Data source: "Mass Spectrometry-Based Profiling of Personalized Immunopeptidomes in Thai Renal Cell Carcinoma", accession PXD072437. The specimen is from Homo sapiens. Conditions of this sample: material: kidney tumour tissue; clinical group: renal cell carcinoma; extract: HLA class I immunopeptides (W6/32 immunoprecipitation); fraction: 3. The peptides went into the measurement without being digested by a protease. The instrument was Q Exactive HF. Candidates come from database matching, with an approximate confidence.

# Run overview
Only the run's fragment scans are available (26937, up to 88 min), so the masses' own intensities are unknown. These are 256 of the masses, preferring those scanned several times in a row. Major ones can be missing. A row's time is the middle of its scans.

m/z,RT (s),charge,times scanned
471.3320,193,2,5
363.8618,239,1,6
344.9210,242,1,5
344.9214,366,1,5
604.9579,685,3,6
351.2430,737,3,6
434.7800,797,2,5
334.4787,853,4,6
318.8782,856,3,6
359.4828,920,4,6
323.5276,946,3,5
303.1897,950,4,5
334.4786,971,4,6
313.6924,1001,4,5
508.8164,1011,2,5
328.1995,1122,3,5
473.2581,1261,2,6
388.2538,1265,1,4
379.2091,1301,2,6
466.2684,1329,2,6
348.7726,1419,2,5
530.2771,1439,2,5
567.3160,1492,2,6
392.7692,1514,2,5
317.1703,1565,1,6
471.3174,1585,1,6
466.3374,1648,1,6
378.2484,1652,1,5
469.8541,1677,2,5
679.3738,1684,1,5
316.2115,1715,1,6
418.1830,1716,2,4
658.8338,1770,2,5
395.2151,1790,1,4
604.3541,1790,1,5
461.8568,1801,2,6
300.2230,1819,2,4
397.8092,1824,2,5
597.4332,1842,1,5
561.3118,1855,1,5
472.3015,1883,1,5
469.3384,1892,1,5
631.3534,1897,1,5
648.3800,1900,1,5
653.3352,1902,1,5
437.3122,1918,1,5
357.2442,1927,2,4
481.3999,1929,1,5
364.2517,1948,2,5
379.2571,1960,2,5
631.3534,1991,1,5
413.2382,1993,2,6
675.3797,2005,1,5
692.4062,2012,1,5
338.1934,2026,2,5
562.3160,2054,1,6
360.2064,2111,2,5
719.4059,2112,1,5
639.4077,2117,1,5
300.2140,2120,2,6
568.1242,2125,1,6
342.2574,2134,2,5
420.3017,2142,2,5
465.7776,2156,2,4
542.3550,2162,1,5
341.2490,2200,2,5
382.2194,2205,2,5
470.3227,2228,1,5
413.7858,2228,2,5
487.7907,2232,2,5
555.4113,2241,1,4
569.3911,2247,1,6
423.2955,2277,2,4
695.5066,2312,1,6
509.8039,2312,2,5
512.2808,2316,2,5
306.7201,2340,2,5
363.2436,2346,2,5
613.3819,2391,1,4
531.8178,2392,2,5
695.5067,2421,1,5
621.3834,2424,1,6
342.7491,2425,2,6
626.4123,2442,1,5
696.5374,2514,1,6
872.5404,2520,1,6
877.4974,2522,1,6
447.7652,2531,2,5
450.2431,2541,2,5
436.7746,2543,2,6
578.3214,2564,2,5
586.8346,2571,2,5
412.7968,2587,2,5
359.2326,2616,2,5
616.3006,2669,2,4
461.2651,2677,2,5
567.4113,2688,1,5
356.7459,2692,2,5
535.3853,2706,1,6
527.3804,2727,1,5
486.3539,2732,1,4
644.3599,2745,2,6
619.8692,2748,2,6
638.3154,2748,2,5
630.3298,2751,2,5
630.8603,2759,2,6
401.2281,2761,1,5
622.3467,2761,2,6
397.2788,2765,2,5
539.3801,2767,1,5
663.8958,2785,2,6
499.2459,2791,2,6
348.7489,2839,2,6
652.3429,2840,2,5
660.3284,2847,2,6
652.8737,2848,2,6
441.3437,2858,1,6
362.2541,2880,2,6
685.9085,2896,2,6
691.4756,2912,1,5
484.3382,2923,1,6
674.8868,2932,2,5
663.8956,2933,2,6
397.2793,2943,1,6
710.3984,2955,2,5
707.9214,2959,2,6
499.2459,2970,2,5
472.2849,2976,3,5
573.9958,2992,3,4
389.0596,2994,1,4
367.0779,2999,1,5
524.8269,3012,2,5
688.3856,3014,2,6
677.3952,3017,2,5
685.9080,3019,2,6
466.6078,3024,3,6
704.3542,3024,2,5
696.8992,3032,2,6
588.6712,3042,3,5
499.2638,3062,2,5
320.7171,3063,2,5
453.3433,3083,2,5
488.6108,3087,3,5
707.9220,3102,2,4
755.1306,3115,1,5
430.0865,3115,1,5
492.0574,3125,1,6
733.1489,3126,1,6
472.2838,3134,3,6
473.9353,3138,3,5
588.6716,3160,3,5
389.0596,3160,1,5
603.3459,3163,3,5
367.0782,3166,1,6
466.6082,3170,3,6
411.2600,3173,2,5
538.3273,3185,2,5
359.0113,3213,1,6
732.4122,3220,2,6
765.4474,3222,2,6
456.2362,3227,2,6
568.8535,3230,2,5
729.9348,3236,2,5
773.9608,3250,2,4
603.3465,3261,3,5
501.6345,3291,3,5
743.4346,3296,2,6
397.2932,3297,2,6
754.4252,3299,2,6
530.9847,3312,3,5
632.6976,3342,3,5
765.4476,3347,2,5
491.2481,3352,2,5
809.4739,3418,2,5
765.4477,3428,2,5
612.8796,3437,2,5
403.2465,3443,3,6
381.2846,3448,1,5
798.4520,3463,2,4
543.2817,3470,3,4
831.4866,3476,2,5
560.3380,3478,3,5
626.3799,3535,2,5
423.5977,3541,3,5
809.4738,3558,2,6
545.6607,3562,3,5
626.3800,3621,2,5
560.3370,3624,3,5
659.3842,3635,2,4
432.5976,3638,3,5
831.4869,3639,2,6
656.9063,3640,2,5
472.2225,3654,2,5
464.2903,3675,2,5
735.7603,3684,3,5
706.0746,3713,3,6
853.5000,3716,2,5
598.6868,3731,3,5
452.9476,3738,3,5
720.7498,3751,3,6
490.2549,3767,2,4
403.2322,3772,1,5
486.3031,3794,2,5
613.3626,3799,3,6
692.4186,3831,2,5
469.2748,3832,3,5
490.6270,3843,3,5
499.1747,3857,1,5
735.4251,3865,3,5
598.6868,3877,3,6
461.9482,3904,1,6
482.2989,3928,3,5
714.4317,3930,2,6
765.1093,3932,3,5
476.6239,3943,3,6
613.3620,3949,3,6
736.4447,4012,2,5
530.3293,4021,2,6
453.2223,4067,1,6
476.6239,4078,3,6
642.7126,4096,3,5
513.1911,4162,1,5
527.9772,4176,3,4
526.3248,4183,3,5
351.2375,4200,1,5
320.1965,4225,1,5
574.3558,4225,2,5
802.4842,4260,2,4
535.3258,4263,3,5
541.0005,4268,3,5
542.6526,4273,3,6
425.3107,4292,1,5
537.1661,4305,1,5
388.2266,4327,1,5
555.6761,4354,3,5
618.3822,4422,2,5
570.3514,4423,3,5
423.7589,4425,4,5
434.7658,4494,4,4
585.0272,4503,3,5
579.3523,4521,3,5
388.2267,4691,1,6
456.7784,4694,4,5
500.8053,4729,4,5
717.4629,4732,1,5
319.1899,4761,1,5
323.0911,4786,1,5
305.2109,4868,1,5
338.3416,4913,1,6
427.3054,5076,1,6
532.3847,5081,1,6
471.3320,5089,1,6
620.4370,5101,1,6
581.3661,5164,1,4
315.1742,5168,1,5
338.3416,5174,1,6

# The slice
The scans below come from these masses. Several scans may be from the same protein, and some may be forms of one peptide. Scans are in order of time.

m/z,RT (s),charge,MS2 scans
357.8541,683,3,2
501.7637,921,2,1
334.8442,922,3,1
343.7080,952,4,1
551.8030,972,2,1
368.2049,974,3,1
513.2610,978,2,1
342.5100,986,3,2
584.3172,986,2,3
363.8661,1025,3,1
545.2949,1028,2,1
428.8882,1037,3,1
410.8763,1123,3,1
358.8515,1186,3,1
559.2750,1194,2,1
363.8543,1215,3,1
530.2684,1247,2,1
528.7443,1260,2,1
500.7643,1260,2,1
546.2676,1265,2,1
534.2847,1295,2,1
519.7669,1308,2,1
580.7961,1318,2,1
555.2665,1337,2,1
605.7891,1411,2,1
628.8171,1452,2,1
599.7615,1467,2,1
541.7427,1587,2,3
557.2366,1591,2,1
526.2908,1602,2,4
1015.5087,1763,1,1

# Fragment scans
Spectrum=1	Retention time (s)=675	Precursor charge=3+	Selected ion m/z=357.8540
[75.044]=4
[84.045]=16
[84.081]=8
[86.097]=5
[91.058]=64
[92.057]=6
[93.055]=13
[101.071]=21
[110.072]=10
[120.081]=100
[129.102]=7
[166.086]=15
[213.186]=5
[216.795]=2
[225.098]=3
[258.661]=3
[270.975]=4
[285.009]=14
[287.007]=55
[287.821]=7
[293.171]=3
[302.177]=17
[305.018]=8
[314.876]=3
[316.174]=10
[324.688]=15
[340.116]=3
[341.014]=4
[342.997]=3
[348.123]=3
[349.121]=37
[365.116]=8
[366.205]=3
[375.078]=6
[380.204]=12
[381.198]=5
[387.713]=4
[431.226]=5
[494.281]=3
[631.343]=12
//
Fragment ions: 166.086 is y1 +F, 225.098 is b2 +SH, 381.198 is b3 +R, 494.281 is b4 +L, 631.343 is b5 +H, 316.174 is b5^2+, 380.204 is b6^2+ +Q, 84.045 is immonium Q-NH3, 86.097 is immonium L/I, 101.071 is immonium Q, 110.072 is immonium H, 120.081 is immonium F
Best candidate: SHRLHQFF
Confidence in the match: firm, 99%
Runners-up: none
Protein: Spectrin alpha chain, non-erythrocytic 1 (SPTAN1, Q13813)

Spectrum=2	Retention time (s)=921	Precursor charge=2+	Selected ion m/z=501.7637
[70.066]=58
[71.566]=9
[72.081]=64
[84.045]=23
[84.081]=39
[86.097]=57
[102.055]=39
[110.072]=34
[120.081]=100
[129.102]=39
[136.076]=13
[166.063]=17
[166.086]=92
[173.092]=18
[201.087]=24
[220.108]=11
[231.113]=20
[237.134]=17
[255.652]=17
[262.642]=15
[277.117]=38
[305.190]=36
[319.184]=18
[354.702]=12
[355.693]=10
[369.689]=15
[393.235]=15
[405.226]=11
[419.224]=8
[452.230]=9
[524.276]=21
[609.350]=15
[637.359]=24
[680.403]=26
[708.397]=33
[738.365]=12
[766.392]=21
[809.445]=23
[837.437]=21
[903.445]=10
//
Fragment ions: 166.086 is y1 +F, 766.392 is y6, 903.445 is y7 +H, 452.230 is y7^2+, 237.134 is b2 +VH, 393.235 is b3 +R, 524.276 is b4 +M, 262.642 is b4^2+, 637.359 is b5 +I, 319.184 is b5^2+, 708.397 is b6 +A, 354.702 is b6^2+, 837.437 is b7 +E, 419.224 is b7^2+, 277.117 is y2-H2O, 680.403 is a6, 809.445 is a7, 173.092 is internal-AE-CO, 201.087 is internal-AE, 72.081 is immonium V, 84.045 is immonium E-H2O, 86.097 is immonium L/I, 102.055 is immonium E, 110.072 is immonium H, 120.081 is immonium F
Best candidate: VHRMIAEF
Confidence in the match: firm, 99%
Runners-up: none
Protein: Short transient receptor potential channel 4-associated protein (TRPC4AP, Q8TEL6)

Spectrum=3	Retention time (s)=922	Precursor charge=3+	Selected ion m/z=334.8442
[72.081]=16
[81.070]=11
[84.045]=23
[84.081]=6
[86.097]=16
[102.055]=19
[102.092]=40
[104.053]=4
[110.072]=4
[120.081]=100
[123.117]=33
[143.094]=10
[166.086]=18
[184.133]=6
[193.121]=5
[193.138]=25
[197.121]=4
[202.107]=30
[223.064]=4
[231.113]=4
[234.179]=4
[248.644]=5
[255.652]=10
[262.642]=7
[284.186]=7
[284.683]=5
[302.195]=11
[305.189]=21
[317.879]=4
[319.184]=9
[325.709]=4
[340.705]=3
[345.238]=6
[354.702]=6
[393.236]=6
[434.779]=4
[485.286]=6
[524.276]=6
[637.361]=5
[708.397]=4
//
Same neutral mass as scan 2, in a different charge state and at about the same time. Recurring here: scan 2's b3, b4, b4^2+, b5, b5^2+, b6, b6^2+ and y1.
Fragment ions: 166.086 is y1 +F, 393.236 is b3 +VHR, 197.121 is b3^2+, 524.276 is b4 +M, 262.642 is b4^2+, 637.361 is b5 +I, 319.184 is b5^2+, 708.397 is b6 +A, 354.702 is b6^2+, 72.081 is immonium V, 84.045 is immonium E-H2O, 86.097 is immonium L/I, 102.055 is immonium E, 104.053 is immonium M, 110.072 is immonium H, 120.081 is immonium F
Best candidate: VHRMIAEF
Confidence in the match: firm, 98%
Runners-up: none
Protein: Short transient receptor potential channel 4-associated protein (TRPC4AP, Q8TEL6)

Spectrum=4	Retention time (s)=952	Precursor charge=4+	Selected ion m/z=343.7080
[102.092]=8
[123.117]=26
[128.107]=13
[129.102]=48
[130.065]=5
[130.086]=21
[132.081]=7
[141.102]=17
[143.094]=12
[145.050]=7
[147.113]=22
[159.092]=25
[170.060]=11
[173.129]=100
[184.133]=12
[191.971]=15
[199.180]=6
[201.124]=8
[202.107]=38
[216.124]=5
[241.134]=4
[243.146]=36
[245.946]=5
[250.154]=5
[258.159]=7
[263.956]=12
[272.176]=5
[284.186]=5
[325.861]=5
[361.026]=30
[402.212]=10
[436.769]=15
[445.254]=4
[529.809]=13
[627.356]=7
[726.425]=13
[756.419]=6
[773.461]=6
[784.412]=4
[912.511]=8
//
Fragment ions: 147.113 is y1 +K, 773.461 is y6, 436.769 is y7^2+ +V, 529.809 is y8^2+ +W, 201.124 is b2 +SI, 129.102 is y1-H2O, 130.086 is y1-NH3, 173.129 is a2, 159.092 is immonium W
Best candidate: SIIWVDRNLKK
Confidence in the match: firm, 99%
Runners-up: none
Protein: Low-density lipoprotein receptor-related protein 2 (LRP2, P98164)

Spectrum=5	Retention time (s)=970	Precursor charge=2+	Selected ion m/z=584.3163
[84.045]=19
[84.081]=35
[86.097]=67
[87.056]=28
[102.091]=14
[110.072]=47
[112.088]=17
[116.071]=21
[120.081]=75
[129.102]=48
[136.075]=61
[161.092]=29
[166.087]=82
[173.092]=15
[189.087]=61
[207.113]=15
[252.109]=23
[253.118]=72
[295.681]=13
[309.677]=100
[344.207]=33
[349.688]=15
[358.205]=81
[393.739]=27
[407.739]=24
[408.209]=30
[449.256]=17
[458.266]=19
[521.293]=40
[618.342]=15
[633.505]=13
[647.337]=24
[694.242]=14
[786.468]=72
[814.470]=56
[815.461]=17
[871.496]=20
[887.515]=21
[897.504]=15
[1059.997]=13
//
Fragment ions: 166.087 is y1 +F, 253.118 is y2 +S, 647.337 is y6, 252.109 is b2 +NH, 408.209 is b3 +R, 521.293 is b4 +L, 618.342 is b5 +P, 309.677 is b5^2+, 358.205 is b6^2+ +P, 814.470 is b7 +V, 407.739 is b7^2+, 458.266 is b8^2+ +T, 349.688 is b6-NH3^2+, 897.504 is b8-H2O, 449.256 is b8-H2O^2+, 87.056 is a1, 786.468 is a7, 161.092 is internal-TS-CO, 189.087 is internal-TS, 86.097 is immonium L/I, 110.072 is immonium H, 112.088 is immonium R-NH3, 120.081 is immonium F
Best candidate: NHRLPPVTSF
Confidence in the match: firm, 99%
Runners-up: none
Protein: Zinc finger protein 281 (ZNF281, Q9Y2X9)

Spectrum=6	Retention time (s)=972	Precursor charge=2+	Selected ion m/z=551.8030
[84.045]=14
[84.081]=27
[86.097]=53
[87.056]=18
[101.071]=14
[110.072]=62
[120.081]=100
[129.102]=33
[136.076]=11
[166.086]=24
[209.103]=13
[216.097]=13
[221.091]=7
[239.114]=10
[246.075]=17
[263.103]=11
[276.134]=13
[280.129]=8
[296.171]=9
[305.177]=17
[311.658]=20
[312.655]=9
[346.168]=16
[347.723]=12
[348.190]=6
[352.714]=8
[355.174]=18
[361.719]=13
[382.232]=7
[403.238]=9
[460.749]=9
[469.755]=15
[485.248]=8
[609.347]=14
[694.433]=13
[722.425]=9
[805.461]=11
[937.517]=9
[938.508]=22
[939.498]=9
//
Fragment ions: 166.086 is y1 +F, 280.129 is y2 +N, 239.114 is b2 +TH, 609.347 is b5 +RIT, 305.177 is b5^2+, 722.425 is b6 +I, 361.719 is b6^2+, 937.517 is b8 +TN, 263.103 is y2-NH3, 296.171 is b5-H2O^2+, 352.714 is b6-H2O^2+, 805.461 is b7-H2O, 403.238 is b7-H2O^2+, 460.749 is b8-NH3^2+, 694.433 is a6, 216.097 is internal-TN, 86.097 is immonium L/I, 87.056 is immonium N, 110.072 is immonium H, 120.081 is immonium F
Best candidate: THRITITNF
Confidence in the match: firm, 99%
Runners-up: none
Protein: Serine/threonine-protein kinase 40 (STK40, Q8N2I9)

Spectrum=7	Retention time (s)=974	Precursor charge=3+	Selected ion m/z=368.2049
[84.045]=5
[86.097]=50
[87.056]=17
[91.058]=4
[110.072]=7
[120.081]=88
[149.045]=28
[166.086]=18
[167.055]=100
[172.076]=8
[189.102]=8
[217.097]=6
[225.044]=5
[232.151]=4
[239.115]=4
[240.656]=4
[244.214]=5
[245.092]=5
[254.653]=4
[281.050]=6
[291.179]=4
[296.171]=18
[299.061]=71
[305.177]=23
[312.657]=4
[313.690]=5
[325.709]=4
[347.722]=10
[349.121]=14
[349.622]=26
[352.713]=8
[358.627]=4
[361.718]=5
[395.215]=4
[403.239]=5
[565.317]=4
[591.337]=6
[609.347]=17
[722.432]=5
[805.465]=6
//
The same neutral mass as scan 6, in a different charge state and at about the same time. Recurring here: that scan's b2, b5, b5^2+, b6, b6^2+ and y1.
Fragment ions: 166.086 is y1 +F, 239.115 is b2 +TH, 395.215 is b3 +R, 254.653 is b4^2+ +I, 609.347 is b5 +T, 305.177 is b5^2+, 722.432 is b6 +I, 361.718 is b6^2+, 591.337 is b5-H2O, 296.171 is b5-H2O^2+, 352.713 is b6-H2O^2+, 805.465 is b7-H2O, 403.239 is b7-H2O^2+, 86.097 is immonium L/I, 87.056 is immonium N, 110.072 is immonium H, 120.081 is immonium F
Best candidate: THRITITNF
Confidence in the match: firm, 99%
Runners-up: none
Protein: Serine/threonine-protein kinase 40 (STK40, Q8N2I9)

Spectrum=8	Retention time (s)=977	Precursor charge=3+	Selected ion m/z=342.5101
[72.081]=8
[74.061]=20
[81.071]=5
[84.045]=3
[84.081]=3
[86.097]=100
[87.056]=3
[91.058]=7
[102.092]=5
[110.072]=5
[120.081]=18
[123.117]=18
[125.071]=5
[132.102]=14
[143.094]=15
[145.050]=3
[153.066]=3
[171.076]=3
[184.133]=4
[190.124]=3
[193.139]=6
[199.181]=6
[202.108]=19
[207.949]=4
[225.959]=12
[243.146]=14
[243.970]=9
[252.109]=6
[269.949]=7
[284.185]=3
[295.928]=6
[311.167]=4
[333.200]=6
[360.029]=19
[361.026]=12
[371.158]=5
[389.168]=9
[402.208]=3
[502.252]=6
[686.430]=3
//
Fragment ions: 132.102 is y1 +L, 252.109 is b2 +NH, 389.168 is b3 +H, 502.252 is b4 +L, 371.158 is b3-H2O, 87.056 is a1, 74.061 is immonium T, 86.097 is immonium L/I, 110.072 is immonium H, 120.081 is immonium F
Best candidate: NHHLFGSTL
Confidence in the match: good, 95%
Runners-up: none
Protein: TBC1 domain family member 23 (TBC1D23, Q9NUY8)

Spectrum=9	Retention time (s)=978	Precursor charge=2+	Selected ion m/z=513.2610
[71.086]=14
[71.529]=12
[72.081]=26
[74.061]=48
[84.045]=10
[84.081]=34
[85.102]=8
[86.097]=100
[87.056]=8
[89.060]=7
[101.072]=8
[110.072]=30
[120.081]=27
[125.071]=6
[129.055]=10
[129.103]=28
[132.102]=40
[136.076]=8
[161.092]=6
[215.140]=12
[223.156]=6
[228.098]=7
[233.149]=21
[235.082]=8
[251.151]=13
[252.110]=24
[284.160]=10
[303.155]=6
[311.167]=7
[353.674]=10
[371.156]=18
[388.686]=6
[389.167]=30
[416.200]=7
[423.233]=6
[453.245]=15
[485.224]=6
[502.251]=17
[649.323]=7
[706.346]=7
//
The same neutral mass as scan 8, in a different charge state and at about the same time. Recurring here: that scan's b2, b3, b4 and y1.
Fragment ions: 132.102 is y1 +L, 233.149 is y2 +T, 252.110 is b2 +NH, 389.167 is b3 +H, 502.251 is b4 +L, 649.323 is b5 +F, 706.346 is b6 +G, 353.674 is b6^2+, 215.140 is y2-H2O, 235.082 is b2-NH3, 371.156 is b3-H2O, 485.224 is b4-NH3, 87.056 is a1, 223.156 is internal-HL-CO, 251.151 is internal-HL, 74.061 is immonium T, 86.097 is immonium L/I, 110.072 is immonium H, 120.081 is immonium F
Best candidate: NHHLFGSTL
Confidence in the match: firm, 99%
Runners-up: none
Protein: TBC1 domain family member 23 (TBC1D23, Q9NUY8)

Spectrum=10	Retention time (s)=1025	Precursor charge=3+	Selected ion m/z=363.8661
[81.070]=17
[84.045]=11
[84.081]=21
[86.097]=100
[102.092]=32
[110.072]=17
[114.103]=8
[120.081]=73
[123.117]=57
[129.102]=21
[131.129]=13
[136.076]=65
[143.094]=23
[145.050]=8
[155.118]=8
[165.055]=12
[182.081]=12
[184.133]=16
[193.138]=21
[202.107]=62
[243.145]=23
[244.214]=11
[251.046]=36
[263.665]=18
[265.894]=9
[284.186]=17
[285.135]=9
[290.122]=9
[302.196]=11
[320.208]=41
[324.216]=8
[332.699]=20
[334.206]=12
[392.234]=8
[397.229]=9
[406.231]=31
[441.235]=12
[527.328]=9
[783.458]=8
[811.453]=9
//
Fragment ions: 182.081 is y1 +Y, 285.135 is b2 +FH, 441.235 is b3 +R, 334.206 is b5^2+ +LL, 811.453 is b7 +SG, 406.231 is b7^2+, 397.229 is b7-H2O^2+, 783.458 is a7, 86.097 is immonium L/I, 110.072 is immonium H, 120.081 is immonium F, 136.076 is immonium Y
Best candidate: FHRLLSGPY
Confidence in the match: firm, 99%
Runners-up: none
Protein: Basement membrane-specific heparan sulfate proteoglycan core protein (HSPG2, P98160)

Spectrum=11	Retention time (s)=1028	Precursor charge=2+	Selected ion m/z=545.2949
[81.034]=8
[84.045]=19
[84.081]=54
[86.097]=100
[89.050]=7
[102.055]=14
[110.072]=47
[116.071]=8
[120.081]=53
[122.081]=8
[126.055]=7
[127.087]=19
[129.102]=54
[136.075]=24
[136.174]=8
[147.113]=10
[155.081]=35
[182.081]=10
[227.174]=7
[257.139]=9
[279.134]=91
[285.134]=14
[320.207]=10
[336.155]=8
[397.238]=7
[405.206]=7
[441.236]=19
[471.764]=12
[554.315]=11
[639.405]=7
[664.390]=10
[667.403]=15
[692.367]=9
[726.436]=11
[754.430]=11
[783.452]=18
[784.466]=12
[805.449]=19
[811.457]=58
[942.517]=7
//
Same neutral mass as scan 10, at another charge and at about the same time. The peaks in common include scan 10's b2, b3, b7 and y1.
Fragment ions: 182.081 is y1 +Y, 279.134 is y2 +P, 336.155 is y3 +G, 805.449 is y7, 942.517 is y8 +H, 471.764 is y8^2+, 285.134 is b2 +FH, 441.236 is b3 +R, 554.315 is b4 +L, 667.403 is b5 +L, 754.430 is b6 +S, 811.457 is b7 +G, 257.139 is a2, 639.405 is a5, 726.436 is a6, 127.087 is internal-GP-CO, 155.081 is internal-GP, 227.174 is internal-LL, 86.097 is immonium L/I, 110.072 is immonium H, 120.081 is immonium F, 136.075 is immonium Y
Best candidate: FHRLLSGPY
Confidence in the match: firm, 99%
Runners-up: none
Protein: Basement membrane-specific heparan sulfate proteoglycan core protein (HSPG2, P98160)

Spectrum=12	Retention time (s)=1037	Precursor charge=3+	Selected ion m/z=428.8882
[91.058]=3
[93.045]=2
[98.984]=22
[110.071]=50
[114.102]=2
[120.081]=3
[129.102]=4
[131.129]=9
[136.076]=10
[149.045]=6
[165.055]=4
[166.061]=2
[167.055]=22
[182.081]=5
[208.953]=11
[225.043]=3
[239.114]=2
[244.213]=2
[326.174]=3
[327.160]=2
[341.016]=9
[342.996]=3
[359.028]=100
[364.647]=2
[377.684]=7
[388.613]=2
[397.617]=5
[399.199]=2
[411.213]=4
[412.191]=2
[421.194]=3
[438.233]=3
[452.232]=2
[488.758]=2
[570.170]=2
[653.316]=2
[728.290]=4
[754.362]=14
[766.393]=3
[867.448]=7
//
Fragment ions: 182.081 is y1 +Y, 239.114 is b2 +TH, 754.362 is b6, 377.684 is b6^2+, 867.448 is b7 +I, 110.071 is immonium H, 120.081 is immonium F, 136.076 is immonium Y
Best candidate: THRPFDIHVY
Confidence in the match: good, 90%
Runners-up: none
Protein: Low-density lipoprotein receptor-related protein 2 (LRP2, P98164)

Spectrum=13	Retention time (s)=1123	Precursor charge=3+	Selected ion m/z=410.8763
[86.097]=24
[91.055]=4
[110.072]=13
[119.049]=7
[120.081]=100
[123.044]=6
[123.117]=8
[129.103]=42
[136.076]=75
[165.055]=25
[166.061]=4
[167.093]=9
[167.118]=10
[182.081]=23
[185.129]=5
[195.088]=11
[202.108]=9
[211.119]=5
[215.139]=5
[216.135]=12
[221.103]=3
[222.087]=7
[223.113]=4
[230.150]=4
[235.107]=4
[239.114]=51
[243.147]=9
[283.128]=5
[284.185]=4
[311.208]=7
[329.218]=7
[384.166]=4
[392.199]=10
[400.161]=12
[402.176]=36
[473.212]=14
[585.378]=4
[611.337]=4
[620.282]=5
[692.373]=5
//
Fragment ions: 182.081 is y1 +Y, 283.128 is y2 +T, 611.337 is y5 +SKL, 239.114 is b2 +TH, 402.176 is b3 +Y, 473.212 is b4 +A, 620.282 is b5 +F, 221.103 is b2-H2O, 384.166 is b3-H2O, 211.119 is a2, 215.139 is internal-LT, 216.135 is internal-SK, 235.107 is internal-YA, 311.208 is internal-SKL-H2O, 329.218 is internal-SKL, 86.097 is immonium L/I, 110.072 is immonium H, 120.081 is immonium F, 136.076 is immonium Y
Best candidate: THYAFSKLTY
Confidence in the match: firm, 99%
Runners-up: none
Protein: Ankyrin repeat domain-containing protein 12 (ANKRD12, Q6UB98)

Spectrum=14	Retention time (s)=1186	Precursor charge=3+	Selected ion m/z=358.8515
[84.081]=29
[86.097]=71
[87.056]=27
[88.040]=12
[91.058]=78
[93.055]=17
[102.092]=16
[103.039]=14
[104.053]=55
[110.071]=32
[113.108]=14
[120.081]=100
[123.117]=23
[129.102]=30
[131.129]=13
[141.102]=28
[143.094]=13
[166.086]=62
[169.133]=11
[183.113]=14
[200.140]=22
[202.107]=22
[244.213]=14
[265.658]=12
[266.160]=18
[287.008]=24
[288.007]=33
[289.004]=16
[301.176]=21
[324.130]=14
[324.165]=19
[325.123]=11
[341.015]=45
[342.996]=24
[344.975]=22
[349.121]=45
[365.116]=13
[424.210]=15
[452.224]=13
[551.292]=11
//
Fragment ions: 166.086 is y1 +F, 265.658 is y4^2+ +HKV, 301.176 is y5^2+ +A, 424.210 is y7^2+ +MD, 87.056 is a1, 200.140 is a2, 324.130 is internal-DAH, 452.224 is internal-DAHK, 84.081 is immonium K-NH3, 86.097 is immonium L/I, 88.040 is immonium D, 104.053 is immonium M, 110.071 is immonium H, 120.081 is immonium F
Best candidate: NLMDAHKVF
Confidence in the match: firm, 98%
Runners-up: none
Protein: Microtubule-actin cross-linking factor 1, isoforms 1/2/3/4/5 (MACF1, Q9UPN3)

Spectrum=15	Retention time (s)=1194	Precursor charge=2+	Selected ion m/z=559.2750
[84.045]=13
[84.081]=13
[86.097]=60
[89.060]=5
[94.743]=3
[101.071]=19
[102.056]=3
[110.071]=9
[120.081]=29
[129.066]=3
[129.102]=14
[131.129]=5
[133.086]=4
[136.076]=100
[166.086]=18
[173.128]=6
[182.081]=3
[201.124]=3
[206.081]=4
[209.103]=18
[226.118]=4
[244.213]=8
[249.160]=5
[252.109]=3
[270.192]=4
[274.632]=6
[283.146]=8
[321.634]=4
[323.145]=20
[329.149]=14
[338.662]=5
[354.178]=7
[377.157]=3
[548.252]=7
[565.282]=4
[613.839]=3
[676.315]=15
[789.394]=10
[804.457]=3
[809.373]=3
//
Fragment ions: 166.086 is y1 +F, 329.149 is y2 +Y, 209.103 is b2 +AH, 323.145 is b3 +N, 548.252 is b5 +PQ, 274.632 is b5^2+, 676.315 is b6 +Q, 338.662 is b6^2+, 789.394 is b7 +I, 226.118 is internal-PQ, 252.109 is internal-HN, 354.178 is internal-PQQ, 84.045 is immonium Q-NH3, 86.097 is immonium L/I, 101.071 is immonium Q, 110.071 is immonium H, 120.081 is immonium F, 136.076 is immonium Y
Best candidate: AHNPQQIYF
Confidence in the match: firm, 99%
Runners-up: none
Protein: Cytosolic carboxypeptidase 1 (AGTPBP1, Q9UPW5)

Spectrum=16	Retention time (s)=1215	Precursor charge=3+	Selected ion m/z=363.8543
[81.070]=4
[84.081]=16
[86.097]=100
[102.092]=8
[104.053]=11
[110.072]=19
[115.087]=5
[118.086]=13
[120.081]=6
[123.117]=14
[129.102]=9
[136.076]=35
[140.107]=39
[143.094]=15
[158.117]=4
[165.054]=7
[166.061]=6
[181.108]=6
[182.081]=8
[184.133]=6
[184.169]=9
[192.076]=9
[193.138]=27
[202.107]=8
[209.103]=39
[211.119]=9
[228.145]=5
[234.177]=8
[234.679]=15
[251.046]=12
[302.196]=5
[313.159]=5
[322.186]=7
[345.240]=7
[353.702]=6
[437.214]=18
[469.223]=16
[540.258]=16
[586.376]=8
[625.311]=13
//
Fragment ions: 182.081 is y1 +Y, 469.223 is y3 +RM, 540.258 is y4 +A, 209.103 is b2 +AH, 322.186 is b3 +L, 437.214 is b4 +D, 181.108 is a2, 228.145 is internal-AR, 86.097 is immonium L/I, 104.053 is immonium M, 110.072 is immonium H, 136.076 is immonium Y
Best candidate: AHLDLARMY
Confidence in the match: firm, 99%
Runners-up: none
Protein: Antiviral innate immune response effector IFIT1 (IFIT1, P09914)

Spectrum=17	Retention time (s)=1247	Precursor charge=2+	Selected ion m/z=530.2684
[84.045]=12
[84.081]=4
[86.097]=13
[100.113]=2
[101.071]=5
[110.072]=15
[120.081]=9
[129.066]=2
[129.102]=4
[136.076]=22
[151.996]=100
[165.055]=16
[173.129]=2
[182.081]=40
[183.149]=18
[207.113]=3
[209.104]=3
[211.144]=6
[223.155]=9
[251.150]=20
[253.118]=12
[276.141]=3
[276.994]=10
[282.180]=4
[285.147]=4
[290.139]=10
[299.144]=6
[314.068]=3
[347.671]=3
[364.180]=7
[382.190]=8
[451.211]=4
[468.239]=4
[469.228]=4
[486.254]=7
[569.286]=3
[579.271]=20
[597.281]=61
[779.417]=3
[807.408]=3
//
Fragment ions: 182.081 is y1 +Y, 253.118 is y2 +A, 251.150 is b2 +HL, 382.190 is b3 +M, 597.281 is b5 +SQ, 299.144 is b5^2+, 347.671 is b6^2+ +P, 364.180 is b3-H2O, 451.211 is b4-H2O, 579.271 is b5-H2O, 290.139 is b5-H2O^2+, 223.155 is a2, 569.286 is a5, 183.149 is internal-PL-CO, 211.144 is internal-PL, 282.180 is internal-PLA, 84.045 is immonium Q-NH3, 86.097 is immonium L/I, 101.071 is immonium Q, 110.072 is immonium H, 136.076 is immonium Y
Best candidate: HLMSQPLAY
Confidence in the match: firm, 99%
Runners-up: none
Protein: Betaine--homocysteine S-methyltransferase 1 (BHMT, Q93088)

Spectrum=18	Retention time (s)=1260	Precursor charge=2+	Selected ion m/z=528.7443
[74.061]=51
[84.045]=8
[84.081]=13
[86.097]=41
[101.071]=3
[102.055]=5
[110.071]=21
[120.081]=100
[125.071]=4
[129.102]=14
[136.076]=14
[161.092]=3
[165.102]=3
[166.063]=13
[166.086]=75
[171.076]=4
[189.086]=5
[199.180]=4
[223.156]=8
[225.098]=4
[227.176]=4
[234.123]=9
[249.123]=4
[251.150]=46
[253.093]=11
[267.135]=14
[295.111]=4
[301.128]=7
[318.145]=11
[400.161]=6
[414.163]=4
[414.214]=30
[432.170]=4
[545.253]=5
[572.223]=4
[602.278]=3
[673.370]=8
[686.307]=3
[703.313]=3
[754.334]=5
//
Fragment ions: 166.086 is y1 +F, 267.135 is y2 +T, 251.150 is b2 +LH, 414.214 is b3 +Y, 545.253 is b4 +M, 602.278 is b5 +G, 703.313 is b6 +T, 249.123 is y2-H2O, 223.156 is a2, 161.092 is internal-TS-CO, 171.076 is internal-TS-H2O, 189.086 is internal-TS, 295.111 is internal-YM, 301.128 is internal-HY, 432.170 is internal-HYM, 74.061 is immonium T, 86.097 is immonium L/I, 110.071 is immonium H, 120.081 is immonium F, 136.076 is immonium Y
Best candidate: LHYMGTSTF
Confidence in the match: firm, 99%
Runners-up: none
Protein: Alcohol dehydrogenase class-3 (ADH5, P11766)

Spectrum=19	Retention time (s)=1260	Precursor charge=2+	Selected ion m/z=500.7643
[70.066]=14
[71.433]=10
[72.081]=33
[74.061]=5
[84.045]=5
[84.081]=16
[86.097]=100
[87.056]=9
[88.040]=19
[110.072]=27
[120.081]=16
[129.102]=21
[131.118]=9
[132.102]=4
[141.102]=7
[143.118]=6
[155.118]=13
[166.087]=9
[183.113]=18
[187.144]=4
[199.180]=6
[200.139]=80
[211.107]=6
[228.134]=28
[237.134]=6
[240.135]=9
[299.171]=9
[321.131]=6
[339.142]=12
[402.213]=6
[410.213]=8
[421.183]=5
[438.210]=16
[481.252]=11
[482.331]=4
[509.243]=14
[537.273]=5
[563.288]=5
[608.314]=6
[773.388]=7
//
Fragment ions: 166.087 is y1 +F, 402.213 is y3 +HV, 773.388 is y7, 228.134 is b2 +NL, 299.171 is b3 +A, 211.107 is b2-NH3, 87.056 is a1, 200.139 is a2, 237.134 is internal-HV, 321.131 is internal-SNH-H2O, 339.142 is internal-SNH, 438.210 is internal-VSNH, 72.081 is immonium V, 86.097 is immonium L/I, 110.072 is immonium H, 120.081 is immonium F
Best candidate: NLAVSNHVF
Confidence in the match: good, 90%
Runners-up: none
Protein: Zinc finger MIZ domain-containing protein 2 (ZMIZ2, Q8NF64) (or a close relative)

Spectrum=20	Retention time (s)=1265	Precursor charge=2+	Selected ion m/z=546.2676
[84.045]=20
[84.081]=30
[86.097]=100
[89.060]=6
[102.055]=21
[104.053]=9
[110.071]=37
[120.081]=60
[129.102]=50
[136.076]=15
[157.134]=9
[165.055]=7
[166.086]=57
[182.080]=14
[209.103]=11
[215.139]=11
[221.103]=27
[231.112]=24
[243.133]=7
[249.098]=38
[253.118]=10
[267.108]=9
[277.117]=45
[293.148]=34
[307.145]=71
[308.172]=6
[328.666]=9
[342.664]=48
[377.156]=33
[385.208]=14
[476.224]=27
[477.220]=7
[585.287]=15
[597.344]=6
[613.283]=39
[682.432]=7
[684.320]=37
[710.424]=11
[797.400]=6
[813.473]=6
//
Fragment ions: 166.086 is y1 +F, 249.098 is b2 +(-17.03)-QH, 377.156 is b3 +Q, 476.224 is b4 +V, 613.283 is b5 +H, 307.145 is b5^2+, 684.320 is b6 +A, 342.664 is b6^2+, 797.400 is b7 +I, 277.117 is y2-H2O, 84.045 is a1, 221.103 is a2, 585.287 is a5, 209.103 is internal-HA, 215.139 is internal-IE-CO, 243.133 is internal-IE, 308.172 is internal-VHA, 86.097 is immonium L/I, 102.055 is immonium E, 110.071 is immonium H, 120.081 is immonium F
Best candidate: (-17.03)-QHQVHAIEF
Confidence in the match: firm, 99%
Runners-up: none
Protein: E3 ubiquitin-protein ligase TRIM23 (TRIM23, P36406)

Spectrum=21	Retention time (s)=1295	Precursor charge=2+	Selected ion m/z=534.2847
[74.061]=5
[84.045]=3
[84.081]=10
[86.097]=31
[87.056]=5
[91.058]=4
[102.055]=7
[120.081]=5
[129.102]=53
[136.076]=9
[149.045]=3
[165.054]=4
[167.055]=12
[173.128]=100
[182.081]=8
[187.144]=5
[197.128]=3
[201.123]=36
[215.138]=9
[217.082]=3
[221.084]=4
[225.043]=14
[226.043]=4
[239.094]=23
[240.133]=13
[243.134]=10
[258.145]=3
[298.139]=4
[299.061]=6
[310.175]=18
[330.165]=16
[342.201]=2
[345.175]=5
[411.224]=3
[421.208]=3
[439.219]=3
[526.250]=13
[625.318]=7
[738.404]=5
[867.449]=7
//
Fragment ions: 182.081 is y1 +Y, 310.175 is y2 +K, 439.219 is y3 +E, 526.250 is y4 +S, 625.318 is y5 +V, 738.404 is y6 +L, 867.449 is y7 +E, 201.123 is b2 +SL, 330.165 is b3 +E, 421.208 is y3-H2O, 173.128 is a2, 215.138 is internal-LE-CO, 217.082 is internal-SE, 240.133 is internal-EK-H2O, 243.134 is internal-LE, 258.145 is internal-EK, 342.201 is internal-ELV, 345.175 is internal-SEK, 84.045 is immonium E-H2O, 84.081 is immonium K-NH3, 86.097 is immonium L/I, 102.055 is immonium E, 136.076 is immonium Y
Best candidate: SLELVSEKY
Confidence in the match: firm, 99%
Runners-up: none
Protein: E3 ubiquitin-protein ligase RING2 (RNF2, Q99496)

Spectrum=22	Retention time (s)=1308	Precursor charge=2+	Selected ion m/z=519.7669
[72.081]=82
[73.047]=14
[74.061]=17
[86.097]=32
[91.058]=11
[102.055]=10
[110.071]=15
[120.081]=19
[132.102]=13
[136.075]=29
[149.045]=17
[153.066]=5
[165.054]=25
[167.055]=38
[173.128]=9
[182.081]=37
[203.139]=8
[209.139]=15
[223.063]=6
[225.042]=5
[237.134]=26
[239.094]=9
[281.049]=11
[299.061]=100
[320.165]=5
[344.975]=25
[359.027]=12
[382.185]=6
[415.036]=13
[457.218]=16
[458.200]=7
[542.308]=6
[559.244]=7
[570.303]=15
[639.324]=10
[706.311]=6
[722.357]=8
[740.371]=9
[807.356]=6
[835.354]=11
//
Fragment ions: 182.081 is y1 +Y, 237.134 is b2 +HV, 457.218 is b4 +YG, 570.303 is b5 +L, 382.185 is b3-H2O, 320.165 is b6-H2O^2+, 740.371 is b7-H2O, 209.139 is a2, 542.308 is a5, 72.081 is immonium V, 74.061 is immonium T, 86.097 is immonium L/I, 110.071 is immonium H, 136.075 is immonium Y
Best candidate: HVYGLSTVY
Confidence in the match: firm, 99%
Runners-up: none
Protein: Microtubule-actin cross-linking factor 1, isoforms 1/2/3/4/5 (MACF1, Q9UPN3)

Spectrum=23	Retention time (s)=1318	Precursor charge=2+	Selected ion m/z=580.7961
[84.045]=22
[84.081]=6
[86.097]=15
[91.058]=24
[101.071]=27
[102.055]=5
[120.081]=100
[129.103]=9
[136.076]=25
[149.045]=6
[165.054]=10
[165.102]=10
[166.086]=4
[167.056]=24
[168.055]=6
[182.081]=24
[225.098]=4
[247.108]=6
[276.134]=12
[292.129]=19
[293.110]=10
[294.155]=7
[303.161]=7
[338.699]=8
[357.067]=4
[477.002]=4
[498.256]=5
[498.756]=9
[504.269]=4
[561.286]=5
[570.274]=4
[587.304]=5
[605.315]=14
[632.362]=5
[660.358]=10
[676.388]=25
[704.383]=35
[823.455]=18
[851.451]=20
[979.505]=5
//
Fragment ions: 182.081 is y1 +Y, 504.269 is b4, 605.315 is b5 +T, 303.161 is b5^2+, 704.383 is b6 +V, 851.451 is b7 +F, 979.505 is b8 +Q, 292.129 is y2-H2O, 293.110 is y2-NH3, 587.304 is b5-H2O, 294.155 is b5-H2O^2+, 84.045 is a1, 676.388 is a6, 823.455 is a7, 276.134 is internal-FQ, 101.071 is immonium Q, 120.081 is immonium F, 136.076 is immonium Y
Best candidate: (-17.03)-QHRVTVFQY
Confidence in the match: firm, 99%
Runners-up: none
Protein: Long-chain fatty acid transport protein 3 (SLC27A3, Q5K4L6)

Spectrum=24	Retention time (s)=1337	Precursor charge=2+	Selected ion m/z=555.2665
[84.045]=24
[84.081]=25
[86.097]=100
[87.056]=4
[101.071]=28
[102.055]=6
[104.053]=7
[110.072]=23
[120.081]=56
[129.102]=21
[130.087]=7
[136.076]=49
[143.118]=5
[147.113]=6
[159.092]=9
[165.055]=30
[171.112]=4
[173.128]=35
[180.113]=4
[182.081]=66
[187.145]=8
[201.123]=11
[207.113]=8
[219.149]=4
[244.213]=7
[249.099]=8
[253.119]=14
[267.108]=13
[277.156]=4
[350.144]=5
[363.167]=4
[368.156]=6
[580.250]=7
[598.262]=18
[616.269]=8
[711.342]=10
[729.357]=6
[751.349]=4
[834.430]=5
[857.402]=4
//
Fragment ions: 182.081 is y1 +Y, 253.119 is y2 +A, 267.108 is b2 +EH, 368.156 is b3 +T, 616.269 is b5 +FT, 729.357 is b6 +I, 363.167 is y3-H2O, 249.099 is b2-H2O, 350.144 is b3-H2O, 598.262 is b5-H2O, 711.342 is b6-H2O, 102.055 is a1, 84.045 is immonium E-H2O, 86.097 is immonium L/I, 101.071 is immonium Q, 110.072 is immonium H, 120.081 is immonium F, 136.076 is immonium Y
Best candidate: EHTFTIQAY
Confidence in the match: firm, 99%
Runners-up: none
Protein: Calsyntenin-3 (CLSTN3, Q9BQT9)

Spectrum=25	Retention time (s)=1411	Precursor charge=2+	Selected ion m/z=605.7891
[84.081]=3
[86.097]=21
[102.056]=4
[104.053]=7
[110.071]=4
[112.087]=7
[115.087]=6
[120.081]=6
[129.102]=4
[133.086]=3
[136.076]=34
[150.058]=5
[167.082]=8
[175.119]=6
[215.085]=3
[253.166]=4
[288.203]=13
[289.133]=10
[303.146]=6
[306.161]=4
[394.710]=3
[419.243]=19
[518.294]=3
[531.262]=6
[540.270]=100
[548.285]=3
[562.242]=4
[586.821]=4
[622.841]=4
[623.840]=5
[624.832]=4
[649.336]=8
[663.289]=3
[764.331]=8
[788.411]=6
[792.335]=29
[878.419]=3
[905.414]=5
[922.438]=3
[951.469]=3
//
Fragment ions: 150.058 is y1 +M, 306.161 is y2 +R, 419.243 is y3 +I, 548.285 is y4 +E, 649.336 is y5 +T, 562.242 is b4, 663.289 is b5 +T, 792.335 is b6 +E, 905.414 is b7 +I, 531.262 is b8^2+ +R, 289.133 is y2-NH3, 788.411 is y6-NH3, 394.710 is y6-NH3^2+, 951.469 is y7-NH3, 215.085 is a2, 86.097 is immonium L/I, 102.056 is immonium E, 104.053 is immonium M, 112.087 is immonium R-NH3, 136.076 is immonium Y
Best candidate: (-17.03)-QMYRTEIRM
Confidence in the match: firm, 99%
Runners-up: none
Protein: Large ribosomal subunit protein uL30 (RPL7, P18124)

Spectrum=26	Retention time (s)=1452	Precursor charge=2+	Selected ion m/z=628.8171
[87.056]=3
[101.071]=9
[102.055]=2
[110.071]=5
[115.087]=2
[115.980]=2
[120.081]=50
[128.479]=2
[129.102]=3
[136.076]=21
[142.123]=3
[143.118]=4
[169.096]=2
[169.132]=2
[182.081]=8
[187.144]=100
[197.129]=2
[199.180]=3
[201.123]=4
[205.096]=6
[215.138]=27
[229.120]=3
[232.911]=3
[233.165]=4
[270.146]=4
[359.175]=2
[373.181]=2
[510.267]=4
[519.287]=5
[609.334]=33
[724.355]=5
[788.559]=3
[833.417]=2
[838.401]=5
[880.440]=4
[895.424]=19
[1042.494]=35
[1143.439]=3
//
Fragment ions: 182.081 is y1 +Y, 510.267 is y4 +RTA, 609.334 is y5 +V, 724.355 is y6 +D, 838.401 is y7 +N, 895.424 is y8 +G, 1042.494 is y9 +F, 215.138 is b2 +TL, 197.129 is b2-H2O, 187.144 is a2, 205.096 is internal-FG, 87.056 is immonium N, 120.081 is immonium F, 136.076 is immonium Y
Best candidate: TLFGNDVRTAY
Confidence in the match: firm, 99%
Runners-up: none
Protein: Cadherin EGF LAG seven-pass G-type receptor 1 (CELSR1, Q9NYQ6)

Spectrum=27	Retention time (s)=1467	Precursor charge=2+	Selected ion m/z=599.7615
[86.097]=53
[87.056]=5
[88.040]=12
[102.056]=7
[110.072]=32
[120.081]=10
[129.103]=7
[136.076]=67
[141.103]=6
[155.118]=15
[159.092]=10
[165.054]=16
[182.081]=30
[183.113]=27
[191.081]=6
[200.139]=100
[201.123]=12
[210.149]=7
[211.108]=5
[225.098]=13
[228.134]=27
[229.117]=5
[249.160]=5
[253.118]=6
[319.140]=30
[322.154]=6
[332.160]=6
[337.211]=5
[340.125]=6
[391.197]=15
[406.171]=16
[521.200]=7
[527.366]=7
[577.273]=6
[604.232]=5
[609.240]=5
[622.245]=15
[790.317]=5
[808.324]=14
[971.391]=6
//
Fragment ions: 182.081 is y1 +Y, 319.140 is y2 +H, 406.171 is y3 +S, 521.200 is y4 +D, 622.245 is y5 +T, 808.324 is y6 +W, 971.391 is y7 +Y, 228.134 is b2 +NL, 391.197 is b3 +Y, 577.273 is b4 +W, 604.232 is y5-H2O, 790.317 is y6-H2O, 211.108 is b2-NH3, 87.056 is a1, 200.139 is a2, 225.098 is internal-SH, 340.125 is internal-DSH, 86.097 is immonium L/I, 88.040 is immonium D, 110.072 is immonium H, 136.076 is immonium Y, 159.092 is immonium W
Best candidate: NLYWTDSHY
Confidence in the match: firm, 99%
Runners-up: none
Protein: Low-density lipoprotein receptor-related protein 2 (LRP2, P98164)

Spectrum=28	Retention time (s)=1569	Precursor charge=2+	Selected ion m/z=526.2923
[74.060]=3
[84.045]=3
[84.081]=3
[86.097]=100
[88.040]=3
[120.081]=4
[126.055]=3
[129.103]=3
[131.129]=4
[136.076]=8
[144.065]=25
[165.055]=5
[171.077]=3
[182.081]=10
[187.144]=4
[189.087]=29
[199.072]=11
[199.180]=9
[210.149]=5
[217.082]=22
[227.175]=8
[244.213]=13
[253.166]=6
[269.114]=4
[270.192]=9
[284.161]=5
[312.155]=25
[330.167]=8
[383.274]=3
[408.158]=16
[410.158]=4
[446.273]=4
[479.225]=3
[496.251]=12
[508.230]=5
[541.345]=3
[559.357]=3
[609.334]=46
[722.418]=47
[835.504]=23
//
Fragment ions: 182.081 is y1 +Y, 269.114 is y2 +S, 496.251 is y4 +RA, 609.334 is y5 +I, 722.418 is y6 +L, 835.504 is y7 +L, 217.082 is b2 +DT, 330.167 is b3 +L, 479.225 is y4-NH3, 199.072 is b2-H2O, 312.155 is b3-H2O, 88.040 is a1, 189.087 is a2, 199.180 is internal-LL-CO, 227.175 is internal-LL, 270.192 is internal-IR, 383.274 is internal-LIR, 74.060 is immonium T, 86.097 is immonium L/I, 136.076 is immonium Y
Best candidate: DTLLIRASY
Confidence in the match: firm, 99%
Runners-up: none
Protein: Basement membrane-specific heparan sulfate proteoglycan core protein (HSPG2, P98160)

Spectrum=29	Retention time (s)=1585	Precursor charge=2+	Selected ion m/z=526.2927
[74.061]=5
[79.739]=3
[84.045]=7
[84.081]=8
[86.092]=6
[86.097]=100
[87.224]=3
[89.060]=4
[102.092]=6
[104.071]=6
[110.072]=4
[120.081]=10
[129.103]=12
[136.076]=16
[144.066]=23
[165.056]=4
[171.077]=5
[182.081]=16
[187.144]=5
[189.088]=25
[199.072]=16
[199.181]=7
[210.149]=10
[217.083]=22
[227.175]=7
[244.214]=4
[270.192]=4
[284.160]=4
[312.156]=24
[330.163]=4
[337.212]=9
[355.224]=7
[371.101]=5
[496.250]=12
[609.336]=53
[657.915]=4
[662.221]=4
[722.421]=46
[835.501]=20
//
The same precursor as scan 28 and at about the same time. Recurring here: scan 28's b2, b3, y1, y4, y5, y6 and y7.
Fragment ions: 182.081 is y1 +Y, 496.250 is y4 +RAS, 609.336 is y5 +I, 722.421 is y6 +L, 835.501 is y7 +L, 217.083 is b2 +DT, 330.163 is b3 +L, 199.072 is b2-H2O, 312.156 is b3-H2O, 189.088 is a2, 199.181 is internal-LL-CO, 227.175 is internal-LL, 270.192 is internal-IR, 74.061 is immonium T, 86.097 is immonium L/I, 136.076 is immonium Y
Best candidate: DTLLIRASY
Confidence in the match: firm, 99%
Runners-up: none
Protein: Basement membrane-specific heparan sulfate proteoglycan core protein (HSPG2, P98160)

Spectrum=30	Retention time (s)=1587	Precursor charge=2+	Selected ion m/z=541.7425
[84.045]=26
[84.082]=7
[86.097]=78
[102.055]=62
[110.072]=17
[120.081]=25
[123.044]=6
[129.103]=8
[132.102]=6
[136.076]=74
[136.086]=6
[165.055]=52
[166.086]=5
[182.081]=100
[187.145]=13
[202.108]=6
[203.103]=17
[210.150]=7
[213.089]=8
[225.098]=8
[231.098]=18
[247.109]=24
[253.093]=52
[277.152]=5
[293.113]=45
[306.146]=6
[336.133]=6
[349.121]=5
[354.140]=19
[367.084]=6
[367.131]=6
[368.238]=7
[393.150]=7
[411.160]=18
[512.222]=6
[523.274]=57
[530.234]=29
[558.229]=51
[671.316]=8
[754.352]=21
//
Fragment ions: 182.081 is y1 +Y, 253.093 is b2 +DH, 354.140 is b3 +T, 411.160 is b4 +G, 558.229 is b5 +F, 671.316 is b6 +L, 293.113 is y2-H2O, 336.133 is b3-H2O, 393.150 is b4-H2O, 754.352 is b7-H2O, 225.098 is a2, 530.234 is a5, 203.103 is internal-TE-CO, 213.089 is internal-TE-H2O, 231.098 is internal-TE, 306.146 is internal-TGF, 84.045 is immonium E-H2O, 86.097 is immonium L/I, 102.055 is immonium E, 110.072 is immonium H, 120.081 is immonium F, 136.076 is immonium Y
Best candidate: DHTGFLTEY
Confidence in the match: firm, 99%
Runners-up: none
Protein: Mitogen-activated protein kinase 1 (MAPK1, P28482) (or a close relative)

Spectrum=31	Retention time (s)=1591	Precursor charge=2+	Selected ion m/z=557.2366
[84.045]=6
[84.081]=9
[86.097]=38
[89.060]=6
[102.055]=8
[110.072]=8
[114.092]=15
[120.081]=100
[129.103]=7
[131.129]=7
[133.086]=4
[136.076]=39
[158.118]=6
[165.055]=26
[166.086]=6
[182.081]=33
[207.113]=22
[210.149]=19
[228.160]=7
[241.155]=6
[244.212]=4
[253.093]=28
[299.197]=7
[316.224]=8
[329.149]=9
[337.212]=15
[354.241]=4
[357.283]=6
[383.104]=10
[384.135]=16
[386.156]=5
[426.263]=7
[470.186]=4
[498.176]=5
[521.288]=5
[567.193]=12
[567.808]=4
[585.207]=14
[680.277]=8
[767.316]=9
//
Fragment ions: 182.081 is y1 +Y, 329.149 is y2 +F, 253.093 is b2 +DH, 384.135 is b3 +M, 498.176 is b4 +N, 585.207 is b5 +S, 567.193 is b5-H2O, 680.277 is b6-H2O, 767.316 is b7-H2O, 86.097 is immonium L/I, 110.072 is immonium H, 120.081 is immonium F, 136.076 is immonium Y
Best candidate: DHMNSISFY
Confidence in the match: firm, 99%
Runners-up: none
Protein: Dynein axonemal assembly factor 9 (DNAAF9, Q5TEA3)

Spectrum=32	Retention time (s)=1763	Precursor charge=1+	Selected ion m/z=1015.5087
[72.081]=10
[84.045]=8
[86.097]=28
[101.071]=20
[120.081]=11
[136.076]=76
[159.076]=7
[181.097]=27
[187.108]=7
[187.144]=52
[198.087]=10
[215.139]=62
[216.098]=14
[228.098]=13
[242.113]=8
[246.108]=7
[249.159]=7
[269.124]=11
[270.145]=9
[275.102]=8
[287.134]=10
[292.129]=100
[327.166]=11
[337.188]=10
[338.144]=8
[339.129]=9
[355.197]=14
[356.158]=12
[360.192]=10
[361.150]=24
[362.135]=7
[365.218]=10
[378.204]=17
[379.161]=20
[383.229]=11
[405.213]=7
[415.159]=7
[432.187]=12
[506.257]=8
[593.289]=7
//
Fragment ions: 215.139 is b2 +TI, 378.204 is b3 +Y, 506.257 is b4 +Q, 593.289 is b5 +S, 405.213 is y4-H2O, 187.144 is a2, 228.098 is internal-SAS-H2O, 246.108 is internal-SAS, 269.124 is internal-QSA-H2O, 287.134 is internal-QSA, 361.150 is internal-YQS-H2O, 379.161 is internal-YQS, 72.081 is immonium V, 84.045 is immonium Q-NH3, 86.097 is immonium L/I, 101.071 is immonium Q, 120.081 is immonium F, 136.076 is immonium Y
Best candidate: TIYQSASVF
Confidence in the match: firm, 98%
Runners-up: none
Protein: SEC14-like protein 1 (SEC14L1, Q92503)

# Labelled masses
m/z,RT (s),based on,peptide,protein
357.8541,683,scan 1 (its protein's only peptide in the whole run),SHRLHQFF,SPTAN1 (rests on one peptide)
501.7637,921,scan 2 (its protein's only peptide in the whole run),VHRMIAEF,TRPC4AP (rests on one peptide)
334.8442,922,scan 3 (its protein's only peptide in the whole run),VHRMIAEF,TRPC4AP (rests on one peptide)
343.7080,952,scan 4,SIIWVDRNLKK,LRP2
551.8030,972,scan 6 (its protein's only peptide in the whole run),THRITITNF,STK40 (rests on one peptide)
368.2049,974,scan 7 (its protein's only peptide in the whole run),THRITITNF,STK40 (rests on one peptide)
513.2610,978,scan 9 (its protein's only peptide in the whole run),NHHLFGSTL,TBC1D23 (rests on one peptide)
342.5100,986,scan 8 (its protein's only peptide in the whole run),NHHLFGSTL,TBC1D23 (rests on one peptide)
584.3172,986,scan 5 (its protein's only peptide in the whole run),NHRLPPVTSF,ZNF281 (rests on one peptide)
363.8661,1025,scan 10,FHRLLSGPY,HSPG2
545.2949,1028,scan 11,FHRLLSGPY,HSPG2
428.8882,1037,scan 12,THRPFDIHVY,LRP2
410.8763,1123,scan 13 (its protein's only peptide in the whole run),THYAFSKLTY,ANKRD12 (rests on one peptide)
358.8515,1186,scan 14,NLMDAHKVF,MACF1
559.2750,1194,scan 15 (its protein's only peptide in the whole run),AHNPQQIYF,AGTPBP1 (rests on one peptide)
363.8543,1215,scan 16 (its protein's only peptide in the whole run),AHLDLARMY,IFIT1 (rests on one peptide)
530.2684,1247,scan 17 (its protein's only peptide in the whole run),HLMSQPLAY,BHMT (rests on one peptide)
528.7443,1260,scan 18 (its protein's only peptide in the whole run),LHYMGTSTF,ADH5 (rests on one peptide)
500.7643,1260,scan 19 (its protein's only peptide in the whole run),NLAVSNHVF,ZMIZ2 (or a close relative) (rests on one peptide)
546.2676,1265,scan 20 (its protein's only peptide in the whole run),(-17.03)-QHQVHAIEF,TRIM23 (rests on one peptide)
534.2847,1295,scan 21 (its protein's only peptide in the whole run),SLELVSEKY,RNF2 (rests on one peptide)
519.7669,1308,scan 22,HVYGLSTVY,MACF1
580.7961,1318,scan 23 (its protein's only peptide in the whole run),(-17.03)-QHRVTVFQY,SLC27A3 (rests on one peptide)
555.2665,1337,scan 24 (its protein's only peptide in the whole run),EHTFTIQAY,CLSTN3 (rests on one peptide)
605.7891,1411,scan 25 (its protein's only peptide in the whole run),(-17.03)-QMYRTEIRM,RPL7 (rests on one peptide)
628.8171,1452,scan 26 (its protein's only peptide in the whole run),TLFGNDVRTAY,CELSR1 (rests on one peptide)
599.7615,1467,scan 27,NLYWTDSHY,LRP2
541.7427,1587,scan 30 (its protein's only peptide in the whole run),DHTGFLTEY,MAPK1 (or a close relative) (rests on one peptide)
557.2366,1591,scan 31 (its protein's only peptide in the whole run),DHMNSISFY,DNAAF9 (rests on one peptide)
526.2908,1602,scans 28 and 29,DTLLIRASY,HSPG2
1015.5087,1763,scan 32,TIYQSASVF,SEC14L1

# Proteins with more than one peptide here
- Scans 4, 12 and 27: 3 peptides of Low-density lipoprotein receptor-related protein 2 (LRP2, P98164). These scans cover residues 797-805, 2289-2299 and 3448-3457 of its 4655 residues.
- Scans 10, 11, 28 and 29: 2 peptides of Basement membrane-specific heparan sulfate proteoglycan core protein (HSPG2, P98160). These scans cover residues 981-989 and 1085-1093 of its 4391 residues.
- Scans 14 and 22: 2 peptides of Microtubule-actin cross-linking factor 1, isoforms 1/2/3/4/5 (MACF1, Q9UPN3). These scans cover residues 1144-1152 and 6699-6707 of its 7388 residues.